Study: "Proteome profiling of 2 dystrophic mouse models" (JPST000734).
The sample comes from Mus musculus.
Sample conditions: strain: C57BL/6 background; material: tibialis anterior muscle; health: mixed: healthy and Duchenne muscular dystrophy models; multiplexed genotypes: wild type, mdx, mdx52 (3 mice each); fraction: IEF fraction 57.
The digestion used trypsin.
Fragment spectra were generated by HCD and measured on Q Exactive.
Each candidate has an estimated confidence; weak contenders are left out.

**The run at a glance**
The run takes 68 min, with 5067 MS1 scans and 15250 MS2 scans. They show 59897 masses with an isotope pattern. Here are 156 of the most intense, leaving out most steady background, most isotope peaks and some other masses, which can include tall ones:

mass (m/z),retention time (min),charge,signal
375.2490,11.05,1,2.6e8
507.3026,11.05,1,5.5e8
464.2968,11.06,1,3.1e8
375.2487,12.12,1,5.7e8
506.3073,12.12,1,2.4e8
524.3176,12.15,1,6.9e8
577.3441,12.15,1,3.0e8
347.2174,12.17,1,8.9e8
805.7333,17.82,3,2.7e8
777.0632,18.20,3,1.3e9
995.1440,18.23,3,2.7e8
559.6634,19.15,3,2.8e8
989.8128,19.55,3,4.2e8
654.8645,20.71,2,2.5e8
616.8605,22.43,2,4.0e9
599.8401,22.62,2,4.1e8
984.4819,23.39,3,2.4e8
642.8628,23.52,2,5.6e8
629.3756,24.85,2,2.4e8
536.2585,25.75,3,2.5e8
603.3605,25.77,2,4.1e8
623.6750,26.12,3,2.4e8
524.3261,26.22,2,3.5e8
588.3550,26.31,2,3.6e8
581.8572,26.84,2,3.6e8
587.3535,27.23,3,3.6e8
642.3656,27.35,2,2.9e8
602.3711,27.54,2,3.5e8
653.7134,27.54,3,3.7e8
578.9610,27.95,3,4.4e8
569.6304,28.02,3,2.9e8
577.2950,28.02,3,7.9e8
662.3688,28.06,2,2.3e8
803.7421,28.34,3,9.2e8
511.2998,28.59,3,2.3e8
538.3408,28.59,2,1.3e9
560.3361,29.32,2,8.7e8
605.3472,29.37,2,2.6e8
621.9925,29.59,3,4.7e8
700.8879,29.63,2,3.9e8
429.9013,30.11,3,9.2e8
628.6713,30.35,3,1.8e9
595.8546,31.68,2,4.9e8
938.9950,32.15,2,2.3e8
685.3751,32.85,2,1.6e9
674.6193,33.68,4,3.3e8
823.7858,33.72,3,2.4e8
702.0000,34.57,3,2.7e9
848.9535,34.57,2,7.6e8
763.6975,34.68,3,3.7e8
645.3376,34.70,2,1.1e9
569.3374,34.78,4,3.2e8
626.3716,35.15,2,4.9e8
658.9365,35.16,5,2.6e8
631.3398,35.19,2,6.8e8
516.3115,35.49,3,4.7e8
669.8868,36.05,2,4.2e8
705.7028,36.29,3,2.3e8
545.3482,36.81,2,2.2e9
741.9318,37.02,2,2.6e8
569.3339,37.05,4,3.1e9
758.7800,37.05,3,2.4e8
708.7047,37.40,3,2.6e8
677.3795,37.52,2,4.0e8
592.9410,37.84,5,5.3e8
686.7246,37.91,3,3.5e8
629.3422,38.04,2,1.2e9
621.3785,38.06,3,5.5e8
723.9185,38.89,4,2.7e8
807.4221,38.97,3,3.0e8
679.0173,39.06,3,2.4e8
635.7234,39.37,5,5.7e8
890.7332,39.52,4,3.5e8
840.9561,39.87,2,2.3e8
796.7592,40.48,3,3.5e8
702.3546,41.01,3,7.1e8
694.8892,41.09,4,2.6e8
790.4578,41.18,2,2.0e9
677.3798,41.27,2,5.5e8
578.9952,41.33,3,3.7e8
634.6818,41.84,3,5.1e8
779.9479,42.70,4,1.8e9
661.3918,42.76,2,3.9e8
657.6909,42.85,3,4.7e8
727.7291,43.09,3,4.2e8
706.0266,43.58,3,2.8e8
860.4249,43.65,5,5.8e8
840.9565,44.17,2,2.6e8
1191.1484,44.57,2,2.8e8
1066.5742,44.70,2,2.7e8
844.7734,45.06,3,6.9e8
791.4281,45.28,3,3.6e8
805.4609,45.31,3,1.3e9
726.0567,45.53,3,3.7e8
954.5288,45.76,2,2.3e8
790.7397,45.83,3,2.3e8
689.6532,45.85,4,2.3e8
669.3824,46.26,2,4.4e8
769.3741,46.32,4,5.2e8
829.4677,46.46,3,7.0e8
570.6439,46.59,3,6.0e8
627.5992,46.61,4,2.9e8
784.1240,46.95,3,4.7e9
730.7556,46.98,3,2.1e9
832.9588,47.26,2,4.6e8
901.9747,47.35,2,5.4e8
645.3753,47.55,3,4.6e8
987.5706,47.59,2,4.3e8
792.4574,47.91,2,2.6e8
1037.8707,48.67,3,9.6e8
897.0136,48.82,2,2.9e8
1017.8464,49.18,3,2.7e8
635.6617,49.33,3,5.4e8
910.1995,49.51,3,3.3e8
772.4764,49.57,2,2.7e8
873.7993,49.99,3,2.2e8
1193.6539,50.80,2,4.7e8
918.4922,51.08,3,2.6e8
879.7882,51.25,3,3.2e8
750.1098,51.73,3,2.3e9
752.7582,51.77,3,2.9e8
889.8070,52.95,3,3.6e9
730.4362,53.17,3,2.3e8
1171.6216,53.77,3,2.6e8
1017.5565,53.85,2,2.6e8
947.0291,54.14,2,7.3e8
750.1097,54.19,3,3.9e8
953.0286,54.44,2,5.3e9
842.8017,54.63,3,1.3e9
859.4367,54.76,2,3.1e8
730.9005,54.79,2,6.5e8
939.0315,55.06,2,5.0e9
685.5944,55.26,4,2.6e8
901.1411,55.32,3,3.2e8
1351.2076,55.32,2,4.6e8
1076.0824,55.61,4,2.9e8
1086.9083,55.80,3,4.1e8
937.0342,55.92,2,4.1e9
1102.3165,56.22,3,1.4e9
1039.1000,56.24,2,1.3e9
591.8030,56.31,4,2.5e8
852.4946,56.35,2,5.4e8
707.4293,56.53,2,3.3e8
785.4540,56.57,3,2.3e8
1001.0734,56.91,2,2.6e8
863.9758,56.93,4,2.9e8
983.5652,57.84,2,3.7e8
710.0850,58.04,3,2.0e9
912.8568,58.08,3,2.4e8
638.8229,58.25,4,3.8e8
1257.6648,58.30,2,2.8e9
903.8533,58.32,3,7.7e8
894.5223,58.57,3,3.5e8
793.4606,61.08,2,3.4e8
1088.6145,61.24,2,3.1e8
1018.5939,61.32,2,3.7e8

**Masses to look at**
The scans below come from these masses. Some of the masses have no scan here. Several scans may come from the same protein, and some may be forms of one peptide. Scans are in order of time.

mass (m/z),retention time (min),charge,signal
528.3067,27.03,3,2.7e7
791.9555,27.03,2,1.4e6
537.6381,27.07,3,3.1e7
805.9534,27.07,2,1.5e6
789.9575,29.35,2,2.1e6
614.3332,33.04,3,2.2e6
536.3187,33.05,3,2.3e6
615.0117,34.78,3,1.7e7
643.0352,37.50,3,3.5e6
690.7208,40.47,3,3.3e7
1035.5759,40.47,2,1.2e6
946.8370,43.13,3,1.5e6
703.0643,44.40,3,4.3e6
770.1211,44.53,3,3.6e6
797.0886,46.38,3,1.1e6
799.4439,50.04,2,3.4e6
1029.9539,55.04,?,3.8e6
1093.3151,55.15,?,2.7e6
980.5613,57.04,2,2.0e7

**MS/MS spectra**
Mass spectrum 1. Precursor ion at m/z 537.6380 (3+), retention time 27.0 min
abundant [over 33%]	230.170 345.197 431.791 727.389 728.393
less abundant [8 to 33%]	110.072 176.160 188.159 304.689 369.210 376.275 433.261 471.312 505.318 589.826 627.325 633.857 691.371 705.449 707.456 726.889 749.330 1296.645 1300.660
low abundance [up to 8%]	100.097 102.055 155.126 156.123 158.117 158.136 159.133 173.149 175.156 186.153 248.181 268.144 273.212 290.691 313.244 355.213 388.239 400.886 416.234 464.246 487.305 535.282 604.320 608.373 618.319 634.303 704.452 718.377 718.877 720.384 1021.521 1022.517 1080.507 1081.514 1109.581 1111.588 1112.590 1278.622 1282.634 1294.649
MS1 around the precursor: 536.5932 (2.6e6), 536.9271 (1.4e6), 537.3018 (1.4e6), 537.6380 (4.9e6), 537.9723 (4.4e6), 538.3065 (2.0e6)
Sequences that fit:
1. (tmt)-DAW(diox)DK(tmt)EK(tmt) - very likely
From: Nebulin (Neb, A0A571BF58)
Interpreted peaks: {"230.170": "tag ion", "431.791": "y3 2+", "345.197": "b1", "376.275": "y1", "749.330": "b4", "633.857": "y6 2+", "589.826": "y5-NH3 2+", "505.318": "y2", "416.234": "b2", "634.303": "b3", "388.239": "a2", "618.319": "b6 2+", "487.305": "y2-H2O", "102.055": "imm E"}

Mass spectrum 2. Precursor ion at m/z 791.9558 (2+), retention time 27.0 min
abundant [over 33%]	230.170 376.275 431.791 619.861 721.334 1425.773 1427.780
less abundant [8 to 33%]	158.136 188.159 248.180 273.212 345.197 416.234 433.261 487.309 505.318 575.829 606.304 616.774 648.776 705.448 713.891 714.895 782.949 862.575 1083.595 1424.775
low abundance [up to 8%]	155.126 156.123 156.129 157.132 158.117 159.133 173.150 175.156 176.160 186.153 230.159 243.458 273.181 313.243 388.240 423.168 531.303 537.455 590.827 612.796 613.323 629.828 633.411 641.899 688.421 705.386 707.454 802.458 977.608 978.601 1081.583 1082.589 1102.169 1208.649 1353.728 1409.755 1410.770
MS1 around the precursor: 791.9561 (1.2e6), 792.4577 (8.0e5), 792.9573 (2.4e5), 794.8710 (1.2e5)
Compared with scan 1, this peptide measures about 28.00 Da lighter. Recurring here: that scan's b1, b2, y1 and y2. Shifted by that mass, divided by the ion's charge: scan 1's b3 to 606.304, b4 to 721.334, y6 2+ to 619.861.
Sequences that fit:
1. (tmt)-DAW(kyn)DK(tmt)EK(tmt) - very likely
From: Nebulin (Neb, A0A571BF58)
Interpreted peaks: {"230.170": "tag ion", "619.861": "y6 2+", "376.275": "y1", "721.334": "b4", "345.197": "b1", "862.575": "y3", "505.318": "y2", "782.949": "precursor-H2O 2+", "575.829": "y5-NH3 2+", "487.309": "y2-H2O", "606.304": "b3", "416.234": "b2", "388.240": "a2", "977.608": "y4"}

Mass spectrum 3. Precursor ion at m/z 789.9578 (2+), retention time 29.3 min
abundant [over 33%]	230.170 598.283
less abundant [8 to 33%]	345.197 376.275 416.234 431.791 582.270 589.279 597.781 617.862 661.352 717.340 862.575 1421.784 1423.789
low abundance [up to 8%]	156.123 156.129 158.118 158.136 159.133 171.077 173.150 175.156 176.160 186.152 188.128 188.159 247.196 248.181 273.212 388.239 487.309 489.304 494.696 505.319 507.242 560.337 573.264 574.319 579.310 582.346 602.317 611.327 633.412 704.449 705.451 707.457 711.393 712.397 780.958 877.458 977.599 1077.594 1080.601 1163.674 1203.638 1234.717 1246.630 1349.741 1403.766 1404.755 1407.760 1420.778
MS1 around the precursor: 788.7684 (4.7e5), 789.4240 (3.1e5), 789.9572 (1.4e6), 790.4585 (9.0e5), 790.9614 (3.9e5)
Against scan 2, this peptide measures about 4.00 Da lighter. Recurring here: scan 2's b1, b2, y1, y2, y3 and y4. Shifted by that mass, divided by the ion's charge: scan 2's b3 to 602.317, b4 to 717.340, y6 2+ to 617.862.
Sequences that fit:
1. (tmt)-DAWDK(tmt)EK(tmt) - near certain
From: Nebulin (Neb, A0A571BF58)
Interpreted peaks: {"230.170": "tag ion", "717.340": "b4", "345.197": "b1", "376.275": "y1", "862.575": "y3", "617.862": "y6 2+", "416.234": "b2", "505.319": "y2", "1234.717": "y6", "602.317": "b3", "388.239": "a2", "487.309": "y2-H2O", "574.319": "a3", "1163.674": "y5", "977.599": "y4", "780.958": "precursor-H2O 2+", "582.346": "y5 2+", "1203.638": "b6", "489.304": "y4 2+"}

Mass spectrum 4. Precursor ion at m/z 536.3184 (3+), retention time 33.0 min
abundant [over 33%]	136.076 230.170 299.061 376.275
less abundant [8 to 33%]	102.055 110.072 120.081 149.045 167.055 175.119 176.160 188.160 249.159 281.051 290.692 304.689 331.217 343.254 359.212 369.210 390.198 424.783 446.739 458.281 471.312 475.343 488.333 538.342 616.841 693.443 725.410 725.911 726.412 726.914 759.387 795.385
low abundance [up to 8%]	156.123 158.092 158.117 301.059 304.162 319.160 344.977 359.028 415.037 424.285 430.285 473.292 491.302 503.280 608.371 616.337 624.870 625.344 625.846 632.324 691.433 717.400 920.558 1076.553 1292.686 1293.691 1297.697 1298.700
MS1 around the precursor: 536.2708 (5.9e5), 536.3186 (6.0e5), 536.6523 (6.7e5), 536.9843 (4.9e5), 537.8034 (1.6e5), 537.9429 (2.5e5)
Sequences that fit:
1. (tmt)-EVWDK(tmt)DK(tmt) - near certain
From: Nebulin (Neb, A0A571BF58)
Interpreted peaks: {"230.170": "tag ion", "376.275": "y1", "359.212": "b1", "458.281": "b2", "424.783": "y3 2+", "759.387": "b4", "331.217": "a1", "102.055": "imm E", "616.841": "b6 2+ isotope", "491.302": "y2", "616.337": "b6 2+", "430.285": "a2", "473.292": "y2-H2O", "624.870": "y6 2+"}

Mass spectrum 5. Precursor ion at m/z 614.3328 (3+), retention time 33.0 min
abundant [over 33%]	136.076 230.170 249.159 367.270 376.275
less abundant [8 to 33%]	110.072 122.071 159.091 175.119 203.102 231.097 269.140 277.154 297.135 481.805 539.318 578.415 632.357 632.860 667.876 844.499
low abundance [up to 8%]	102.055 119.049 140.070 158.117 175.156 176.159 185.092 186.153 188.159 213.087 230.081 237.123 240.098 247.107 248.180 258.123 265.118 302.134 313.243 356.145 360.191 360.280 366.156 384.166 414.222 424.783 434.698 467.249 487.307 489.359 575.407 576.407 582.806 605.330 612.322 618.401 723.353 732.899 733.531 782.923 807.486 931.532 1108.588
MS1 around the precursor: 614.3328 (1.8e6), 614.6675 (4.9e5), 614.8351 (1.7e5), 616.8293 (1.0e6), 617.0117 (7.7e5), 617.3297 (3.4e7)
Sequences that fit:
1. LYTEAWDNDK(tmt)K(tmt) - near certain
From: Nebulin (Neb, A0A571BF58)
Interpreted peaks: {"136.076": "imm Y", "230.170": "tag ion", "249.159": "a2", "367.270": "y2 2+", "376.275": "y1", "481.805": "y4 2+", "539.318": "y5 2+", "632.860": "y6 2+ isotope", "667.876": "y7 2+", "632.357": "y6 2+", "231.097": "internal TE", "277.154": "b2", "159.091": "imm W", "203.102": "internal TE-CO", "302.134": "internal TEA", "782.923": "y9 2+", "247.107": "internal YT-H2O", "237.123": "internal YT-CO", "360.191": "b3-H2O", "733.531": "y2", "265.118": "internal YT", "258.123": "internal AW", "102.055": "imm E", "213.087": "internal TE-H2O", "424.783": "y3 2+"}

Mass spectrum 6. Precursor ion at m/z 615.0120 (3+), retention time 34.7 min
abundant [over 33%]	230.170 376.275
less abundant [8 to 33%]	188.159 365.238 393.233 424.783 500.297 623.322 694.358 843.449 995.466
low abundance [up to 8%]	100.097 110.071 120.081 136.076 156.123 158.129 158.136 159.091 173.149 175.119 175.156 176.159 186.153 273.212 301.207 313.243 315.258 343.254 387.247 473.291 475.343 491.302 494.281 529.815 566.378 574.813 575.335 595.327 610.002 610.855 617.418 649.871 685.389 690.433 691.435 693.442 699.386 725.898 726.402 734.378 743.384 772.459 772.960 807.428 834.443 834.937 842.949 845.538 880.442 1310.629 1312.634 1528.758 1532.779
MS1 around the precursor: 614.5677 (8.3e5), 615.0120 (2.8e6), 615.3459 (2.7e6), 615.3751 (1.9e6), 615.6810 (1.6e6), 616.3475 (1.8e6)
Sequences that fit:
1. (tmt)-YTEAWDK(tmt)DK(tmt) - near certain
From: Nebulin (Neb, A0A571BF58)
Interpreted peaks: {"230.170": "tag ion", "376.275": "y1", "424.783": "y3 2+", "393.233": "b1", "623.322": "b3", "995.466": "b6", "694.358": "b4", "365.238": "a1", "734.378": "b8 2+", "491.302": "y2", "610.855": "y6 2+", "473.291": "y2-H2O", "494.281": "b2", "595.327": "a3", "726.402": "y8 2+ isotope", "725.898": "y8 2+", "575.335": "y5 2+", "136.076": "imm Y", "880.442": "b5", "159.091": "imm W"}

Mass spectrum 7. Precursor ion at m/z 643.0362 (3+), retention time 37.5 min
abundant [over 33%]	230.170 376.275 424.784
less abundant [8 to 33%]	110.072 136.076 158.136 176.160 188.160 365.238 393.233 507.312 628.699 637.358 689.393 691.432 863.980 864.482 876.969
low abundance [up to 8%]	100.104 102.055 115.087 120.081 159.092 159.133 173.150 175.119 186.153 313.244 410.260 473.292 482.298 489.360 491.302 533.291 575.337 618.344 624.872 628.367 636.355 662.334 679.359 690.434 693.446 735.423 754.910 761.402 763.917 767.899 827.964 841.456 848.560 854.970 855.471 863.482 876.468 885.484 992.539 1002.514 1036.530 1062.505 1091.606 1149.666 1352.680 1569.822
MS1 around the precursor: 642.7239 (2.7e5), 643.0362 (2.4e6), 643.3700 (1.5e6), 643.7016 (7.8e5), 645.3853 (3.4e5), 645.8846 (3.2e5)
Against scan 4, the neutral mass is about 320.15 Da heavier. Recurring here: that scan's y1, y2, y3 2+ and y6 2+. Moved by the same mass: scan 4's b1 to 679.359 (b3 here).
Sequences that fit:
1. (tmt)-YR(cit)EVWDK(tmt)DK(tmt) - very likely
From: Nebulin (Neb, A0A571BF58)
Interpreted peaks: {"230.170": "tag ion", "376.275": "y1", "424.784": "y3 2+", "637.358": "precursor-NH3 3+", "393.233": "b1", "136.076": "imm Y", "689.393": "y7 2+", "365.238": "a1", "491.302": "y2", "679.359": "b3", "662.334": "b3-NH3", "473.292": "y2-H2O", "624.872": "y6 2+", "575.337": "y5 2+", "1062.505": "b6-NH3", "848.560": "y3", "767.899": "b8-NH3 2+", "102.055": "imm E", "1149.666": "y5", "533.291": "b2-NH3", "761.402": "b4-NH3", "482.298": "y4 2+", "159.092": "imm W"}

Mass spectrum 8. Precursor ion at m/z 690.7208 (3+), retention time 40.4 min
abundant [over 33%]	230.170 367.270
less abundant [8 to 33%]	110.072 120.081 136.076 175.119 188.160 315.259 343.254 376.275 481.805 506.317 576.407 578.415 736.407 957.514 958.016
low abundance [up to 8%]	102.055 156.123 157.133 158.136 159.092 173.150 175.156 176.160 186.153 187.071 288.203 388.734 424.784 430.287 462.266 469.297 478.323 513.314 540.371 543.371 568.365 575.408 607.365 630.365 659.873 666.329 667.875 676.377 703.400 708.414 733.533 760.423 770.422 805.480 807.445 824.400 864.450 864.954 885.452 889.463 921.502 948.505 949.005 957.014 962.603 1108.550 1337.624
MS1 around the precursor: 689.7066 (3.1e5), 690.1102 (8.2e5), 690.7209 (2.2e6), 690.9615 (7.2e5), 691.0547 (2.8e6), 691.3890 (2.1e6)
Relative to scan 5, this peptide measures about 229.16 Da heavier. Recurring here: scan 5's y1, y2, y2 2+, y3 2+, y4 2+ and y7 2+. Moved by the same mass: scan 5's b2 to 506.317.
Sequences that fit:
1. (tmt)-LYTEAWDNDK(tmt)K(tmt) - near certain
From: Nebulin (Neb, A0A571BF58)
Interpreted peaks: {"230.170": "tag ion", "367.270": "y2 2+", "343.254": "b1", "481.805": "y4 2+", "376.275": "y1", "315.259": "a1", "136.076": "imm Y", "736.407": "b4", "506.317": "b2", "807.445": "b5", "607.365": "b3", "864.954": "y10 2+ isotope", "159.092": "imm W", "733.533": "y2", "1108.550": "b7", "102.055": "imm E", "667.875": "y7 2+", "1337.624": "b9", "864.450": "y10 2+", "962.603": "y4", "424.784": "y3 2+", "478.323": "a2", "708.414": "a4"}

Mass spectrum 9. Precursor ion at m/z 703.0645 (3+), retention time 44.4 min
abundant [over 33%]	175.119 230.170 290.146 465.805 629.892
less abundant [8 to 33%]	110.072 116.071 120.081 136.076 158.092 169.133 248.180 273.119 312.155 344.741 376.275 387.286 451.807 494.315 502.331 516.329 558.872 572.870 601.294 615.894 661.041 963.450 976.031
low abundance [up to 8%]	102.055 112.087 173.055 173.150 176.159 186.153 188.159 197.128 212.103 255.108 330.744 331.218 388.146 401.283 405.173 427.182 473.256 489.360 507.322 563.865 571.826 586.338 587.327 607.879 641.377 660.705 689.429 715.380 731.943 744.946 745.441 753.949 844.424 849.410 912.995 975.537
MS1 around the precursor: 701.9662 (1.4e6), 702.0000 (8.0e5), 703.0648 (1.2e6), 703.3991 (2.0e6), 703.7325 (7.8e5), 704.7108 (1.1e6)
Sequences that fit:
1. (tmt)-TK(tmt)IETLNFTPVDDR - near certain
From: Nebulin (Neb, A0A571BF58)
Interpreted peaks: {"290.146": "y2", "175.119": "y1", "230.170": "tag ion", "629.892": "b7 2+", "465.805": "b4 2+", "516.329": "b5 2+", "601.294": "y5", "120.081": "imm F", "572.870": "b6 2+", "158.092": "y1-NH3", "312.155": "internal PVD", "169.133": "internal PV-CO", "273.119": "y2-NH3", "344.741": "b2 2+", "963.450": "y8", "197.128": "internal PV", "401.283": "b3 2+", "102.055": "imm E", "331.218": "b1", "427.182": "internal PVDD", "112.087": "imm R-NH3", "849.410": "y7", "745.441": "b9-NH3 2+", "507.322": "b5-H2O 2+", "744.946": "b9-H2O 2+", "753.949": "b9 2+", "388.146": "y3-NH3", "405.173": "y3", "563.865": "b6-H2O 2+"}

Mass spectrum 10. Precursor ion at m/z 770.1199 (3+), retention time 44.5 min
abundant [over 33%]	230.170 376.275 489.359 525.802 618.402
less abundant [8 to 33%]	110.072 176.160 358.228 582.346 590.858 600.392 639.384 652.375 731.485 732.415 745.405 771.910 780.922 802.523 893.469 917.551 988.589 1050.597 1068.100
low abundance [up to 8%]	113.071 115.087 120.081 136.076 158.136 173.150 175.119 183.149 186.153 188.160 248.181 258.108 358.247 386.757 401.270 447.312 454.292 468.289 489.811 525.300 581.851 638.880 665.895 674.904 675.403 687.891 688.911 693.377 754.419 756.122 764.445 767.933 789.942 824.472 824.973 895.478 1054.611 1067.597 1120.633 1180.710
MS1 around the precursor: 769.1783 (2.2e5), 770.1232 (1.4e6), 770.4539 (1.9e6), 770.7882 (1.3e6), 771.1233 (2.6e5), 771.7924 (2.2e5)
Sequences that fit:
1. (tmt)-QK(tmt)GYDLR(cit)ADAIEIK(tmt) - very likely
From: Nebulin (Neb, A0A571BF58)
Interpreted peaks: {"525.802": "b5 2+", "230.170": "tag ion", "376.275": "y1", "618.402": "y3", "489.359": "y2", "745.405": "b9-NH3 2+", "802.523": "y5", "582.346": "b6 2+", "731.485": "y4", "988.589": "y7", "780.922": "b10-NH3 2+", "1050.597": "b5", "917.551": "y6", "600.392": "y3-H2O", "652.375": "b7-NH3 2+", "358.228": "b1", "468.289": "b4 2+", "764.445": "precursor-NH3 3+", "136.076": "imm Y", "386.757": "b3 2+", "358.247": "b2 2+", "258.108": "internal ADA", "693.377": "internal K(tmt)GYD", "687.891": "b8-NH3 2+"}

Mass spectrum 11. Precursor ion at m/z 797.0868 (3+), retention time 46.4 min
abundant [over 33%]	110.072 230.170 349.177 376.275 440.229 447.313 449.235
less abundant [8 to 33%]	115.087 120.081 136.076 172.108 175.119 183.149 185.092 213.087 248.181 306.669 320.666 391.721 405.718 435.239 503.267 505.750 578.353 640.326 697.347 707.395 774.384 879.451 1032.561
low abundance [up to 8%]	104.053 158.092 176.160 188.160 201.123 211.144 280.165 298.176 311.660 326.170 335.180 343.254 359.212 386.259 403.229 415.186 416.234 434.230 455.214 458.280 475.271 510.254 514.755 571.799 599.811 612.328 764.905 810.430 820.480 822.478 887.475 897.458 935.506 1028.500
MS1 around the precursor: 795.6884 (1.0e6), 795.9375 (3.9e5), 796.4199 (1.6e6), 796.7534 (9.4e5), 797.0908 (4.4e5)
Sequences that fit:
1. (tmt)-EGSHGLSMLGRPDIEMAK(tmt) with an M+3 precursor - very likely
From: Nebulin (Neb, A0A571BF58)
Interpreted peaks: {"440.229": "b7-H2O 2+", "230.170": "tag ion", "349.177": "b5 2+", "376.275": "y1", "449.235": "b7 2+", "447.313": "y2", "110.072": "imm H", "213.087": "internal PD", "320.666": "b4 2+", "578.353": "y3", "405.718": "b6 2+", "505.750": "b8-H2O 2+", "1032.561": "y7", "707.395": "y4", "503.267": "b3", "697.347": "b5", "185.092": "internal PD-CO", "640.326": "b4", "879.451": "b7-H2O", "359.212": "b1", "311.660": "b4-H2O 2+", "820.480": "y5", "514.755": "b8 2+", "416.234": "b2", "201.123": "internal LS", "810.430": "b6", "612.328": "a4", "455.214": "internal PDIE", "897.458": "b7", "935.506": "y6", "326.170": "internal PDI", "475.271": "a3", "599.811": "b10 2+", "1028.500": "b8", "104.053": "imm M"}

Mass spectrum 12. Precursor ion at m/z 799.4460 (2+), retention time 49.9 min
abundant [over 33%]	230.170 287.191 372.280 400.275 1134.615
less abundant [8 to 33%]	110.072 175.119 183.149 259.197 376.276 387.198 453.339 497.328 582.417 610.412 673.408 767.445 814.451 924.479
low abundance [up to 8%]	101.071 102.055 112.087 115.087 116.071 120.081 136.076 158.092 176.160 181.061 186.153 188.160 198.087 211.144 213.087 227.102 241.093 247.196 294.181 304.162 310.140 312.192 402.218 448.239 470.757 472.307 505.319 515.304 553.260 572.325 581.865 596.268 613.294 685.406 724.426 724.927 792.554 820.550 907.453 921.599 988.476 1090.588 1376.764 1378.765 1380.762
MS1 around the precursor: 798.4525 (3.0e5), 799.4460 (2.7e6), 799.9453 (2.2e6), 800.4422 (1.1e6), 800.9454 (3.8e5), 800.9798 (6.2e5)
Sequences that fit:
1. (tmt)-GIPIPITPEM(ox)ER - near certain
From: Nebulin (Neb, A0A571BF58)
Interpreted peaks: {"287.191": "b1", "372.280": "a2", "400.275": "b2", "230.170": "tag ion", "1134.615": "y10-CH4SO", "610.412": "b4", "924.479": "y8-CH4SO", "767.445": "precursor-CH4SO 2+", "175.119": "y1", "259.197": "a1", "582.417": "a4", "183.149": "internal IP-CO", "387.198": "y3-CH4SO", "497.328": "b3", "613.294": "y5-CH4SO", "227.102": "internal PE", "820.550": "b6", "312.192": "internal PIT", "211.144": "internal IP", "294.181": "internal PIT-H2O", "158.092": "y1-NH3", "988.476": "y8", "921.599": "b7", "792.554": "a6", "304.162": "y2", "112.087": "imm R-NH3", "102.055": "imm E"}

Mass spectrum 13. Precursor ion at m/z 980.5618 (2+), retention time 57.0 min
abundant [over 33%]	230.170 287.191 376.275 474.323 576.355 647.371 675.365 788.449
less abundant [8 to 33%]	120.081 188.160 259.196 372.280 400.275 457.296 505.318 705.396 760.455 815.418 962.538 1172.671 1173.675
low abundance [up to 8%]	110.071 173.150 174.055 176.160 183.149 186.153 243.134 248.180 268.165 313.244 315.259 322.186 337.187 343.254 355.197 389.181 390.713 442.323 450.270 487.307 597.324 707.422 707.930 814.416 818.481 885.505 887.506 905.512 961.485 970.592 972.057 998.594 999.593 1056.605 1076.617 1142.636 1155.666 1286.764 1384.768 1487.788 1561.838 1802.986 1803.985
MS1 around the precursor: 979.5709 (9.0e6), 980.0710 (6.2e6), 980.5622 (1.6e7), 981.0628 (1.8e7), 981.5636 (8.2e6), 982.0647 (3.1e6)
Sequences that fit:
1. (tmt)-GIGW(diox)LPLGSLEAEK(tmt) - very likely
From: Nebulin (Neb, A0A571BF58)
Interpreted peaks: {"230.170": "tag ion", "675.365": "b4", "287.191": "b1", "376.275": "y1", "576.355": "y3", "788.449": "b5", "647.371": "a4", "760.455": "a5", "372.280": "a2", "400.275": "b2", "1173.675": "y9 isotope", "1172.671": "y9", "505.318": "y2", "962.538": "y7", "457.296": "b3", "705.396": "y4", "259.196": "a1", "999.593": "b7 isotope", "905.512": "y6", "970.592": "a7", "998.594": "b7", "818.481": "y5", "1384.768": "b11", "1142.636": "b9", "268.165": "internal PLG", "885.505": "b6", "355.197": "internal PLGS", "887.506": "y6-H2O", "597.324": "internal PLGSLE", "243.134": "internal LE", "389.181": "internal IGW(diox)", "487.307": "y2-H2O"}

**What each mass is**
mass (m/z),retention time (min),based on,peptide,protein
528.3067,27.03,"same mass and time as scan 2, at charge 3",(tmt)-DAW(kyn)DK(tmt)EK(tmt),Neb
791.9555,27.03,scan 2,(tmt)-DAW(kyn)DK(tmt)EK(tmt),Neb
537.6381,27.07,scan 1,(tmt)-DAW(diox)DK(tmt)EK(tmt),Neb
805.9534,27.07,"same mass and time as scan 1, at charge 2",(tmt)-DAW(diox)DK(tmt)EK(tmt),Neb
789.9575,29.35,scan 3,(tmt)-DAWDK(tmt)EK(tmt),Neb
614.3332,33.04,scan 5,LYTEAWDNDK(tmt)K(tmt),Neb
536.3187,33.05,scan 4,(tmt)-EVWDK(tmt)DK(tmt),Neb
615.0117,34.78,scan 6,(tmt)-YTEAWDK(tmt)DK(tmt),Neb
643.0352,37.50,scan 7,(tmt)-YR(cit)EVWDK(tmt)DK(tmt),Neb
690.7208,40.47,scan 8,(tmt)-LYTEAWDNDK(tmt)K(tmt),Neb
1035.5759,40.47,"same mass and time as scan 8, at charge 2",(tmt)-LYTEAWDNDK(tmt)K(tmt),Neb
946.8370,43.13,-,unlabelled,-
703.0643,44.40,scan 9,(tmt)-TK(tmt)IETLNFTPVDDR,Neb
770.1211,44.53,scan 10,(tmt)-QK(tmt)GYDLR(cit)ADAIEIK(tmt),Neb
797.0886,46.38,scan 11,(tmt)-EGSHGLSMLGRPDIEMAK(tmt) with an M+3 precursor,Neb
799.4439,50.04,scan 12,(tmt)-GIPIPITPEM(ox)ER,Neb
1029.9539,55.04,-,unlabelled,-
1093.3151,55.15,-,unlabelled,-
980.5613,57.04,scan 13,(tmt)-GIGW(diox)LPLGSLEAEK(tmt),Neb

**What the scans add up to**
- Scans 1, 2, 3, 4, 5, 6, 7, 8, 9, 10, 11, 12 and 13: 10 peptides of Nebulin (Neb, A0A571BF58). These scans cover residues 1929-1942, 2961-2969, 3689-3699, 4220-4233, 4421-4427, 4662-4670, 4873-4886, 6526-6543 and 7075-7086 of its 7523 residues.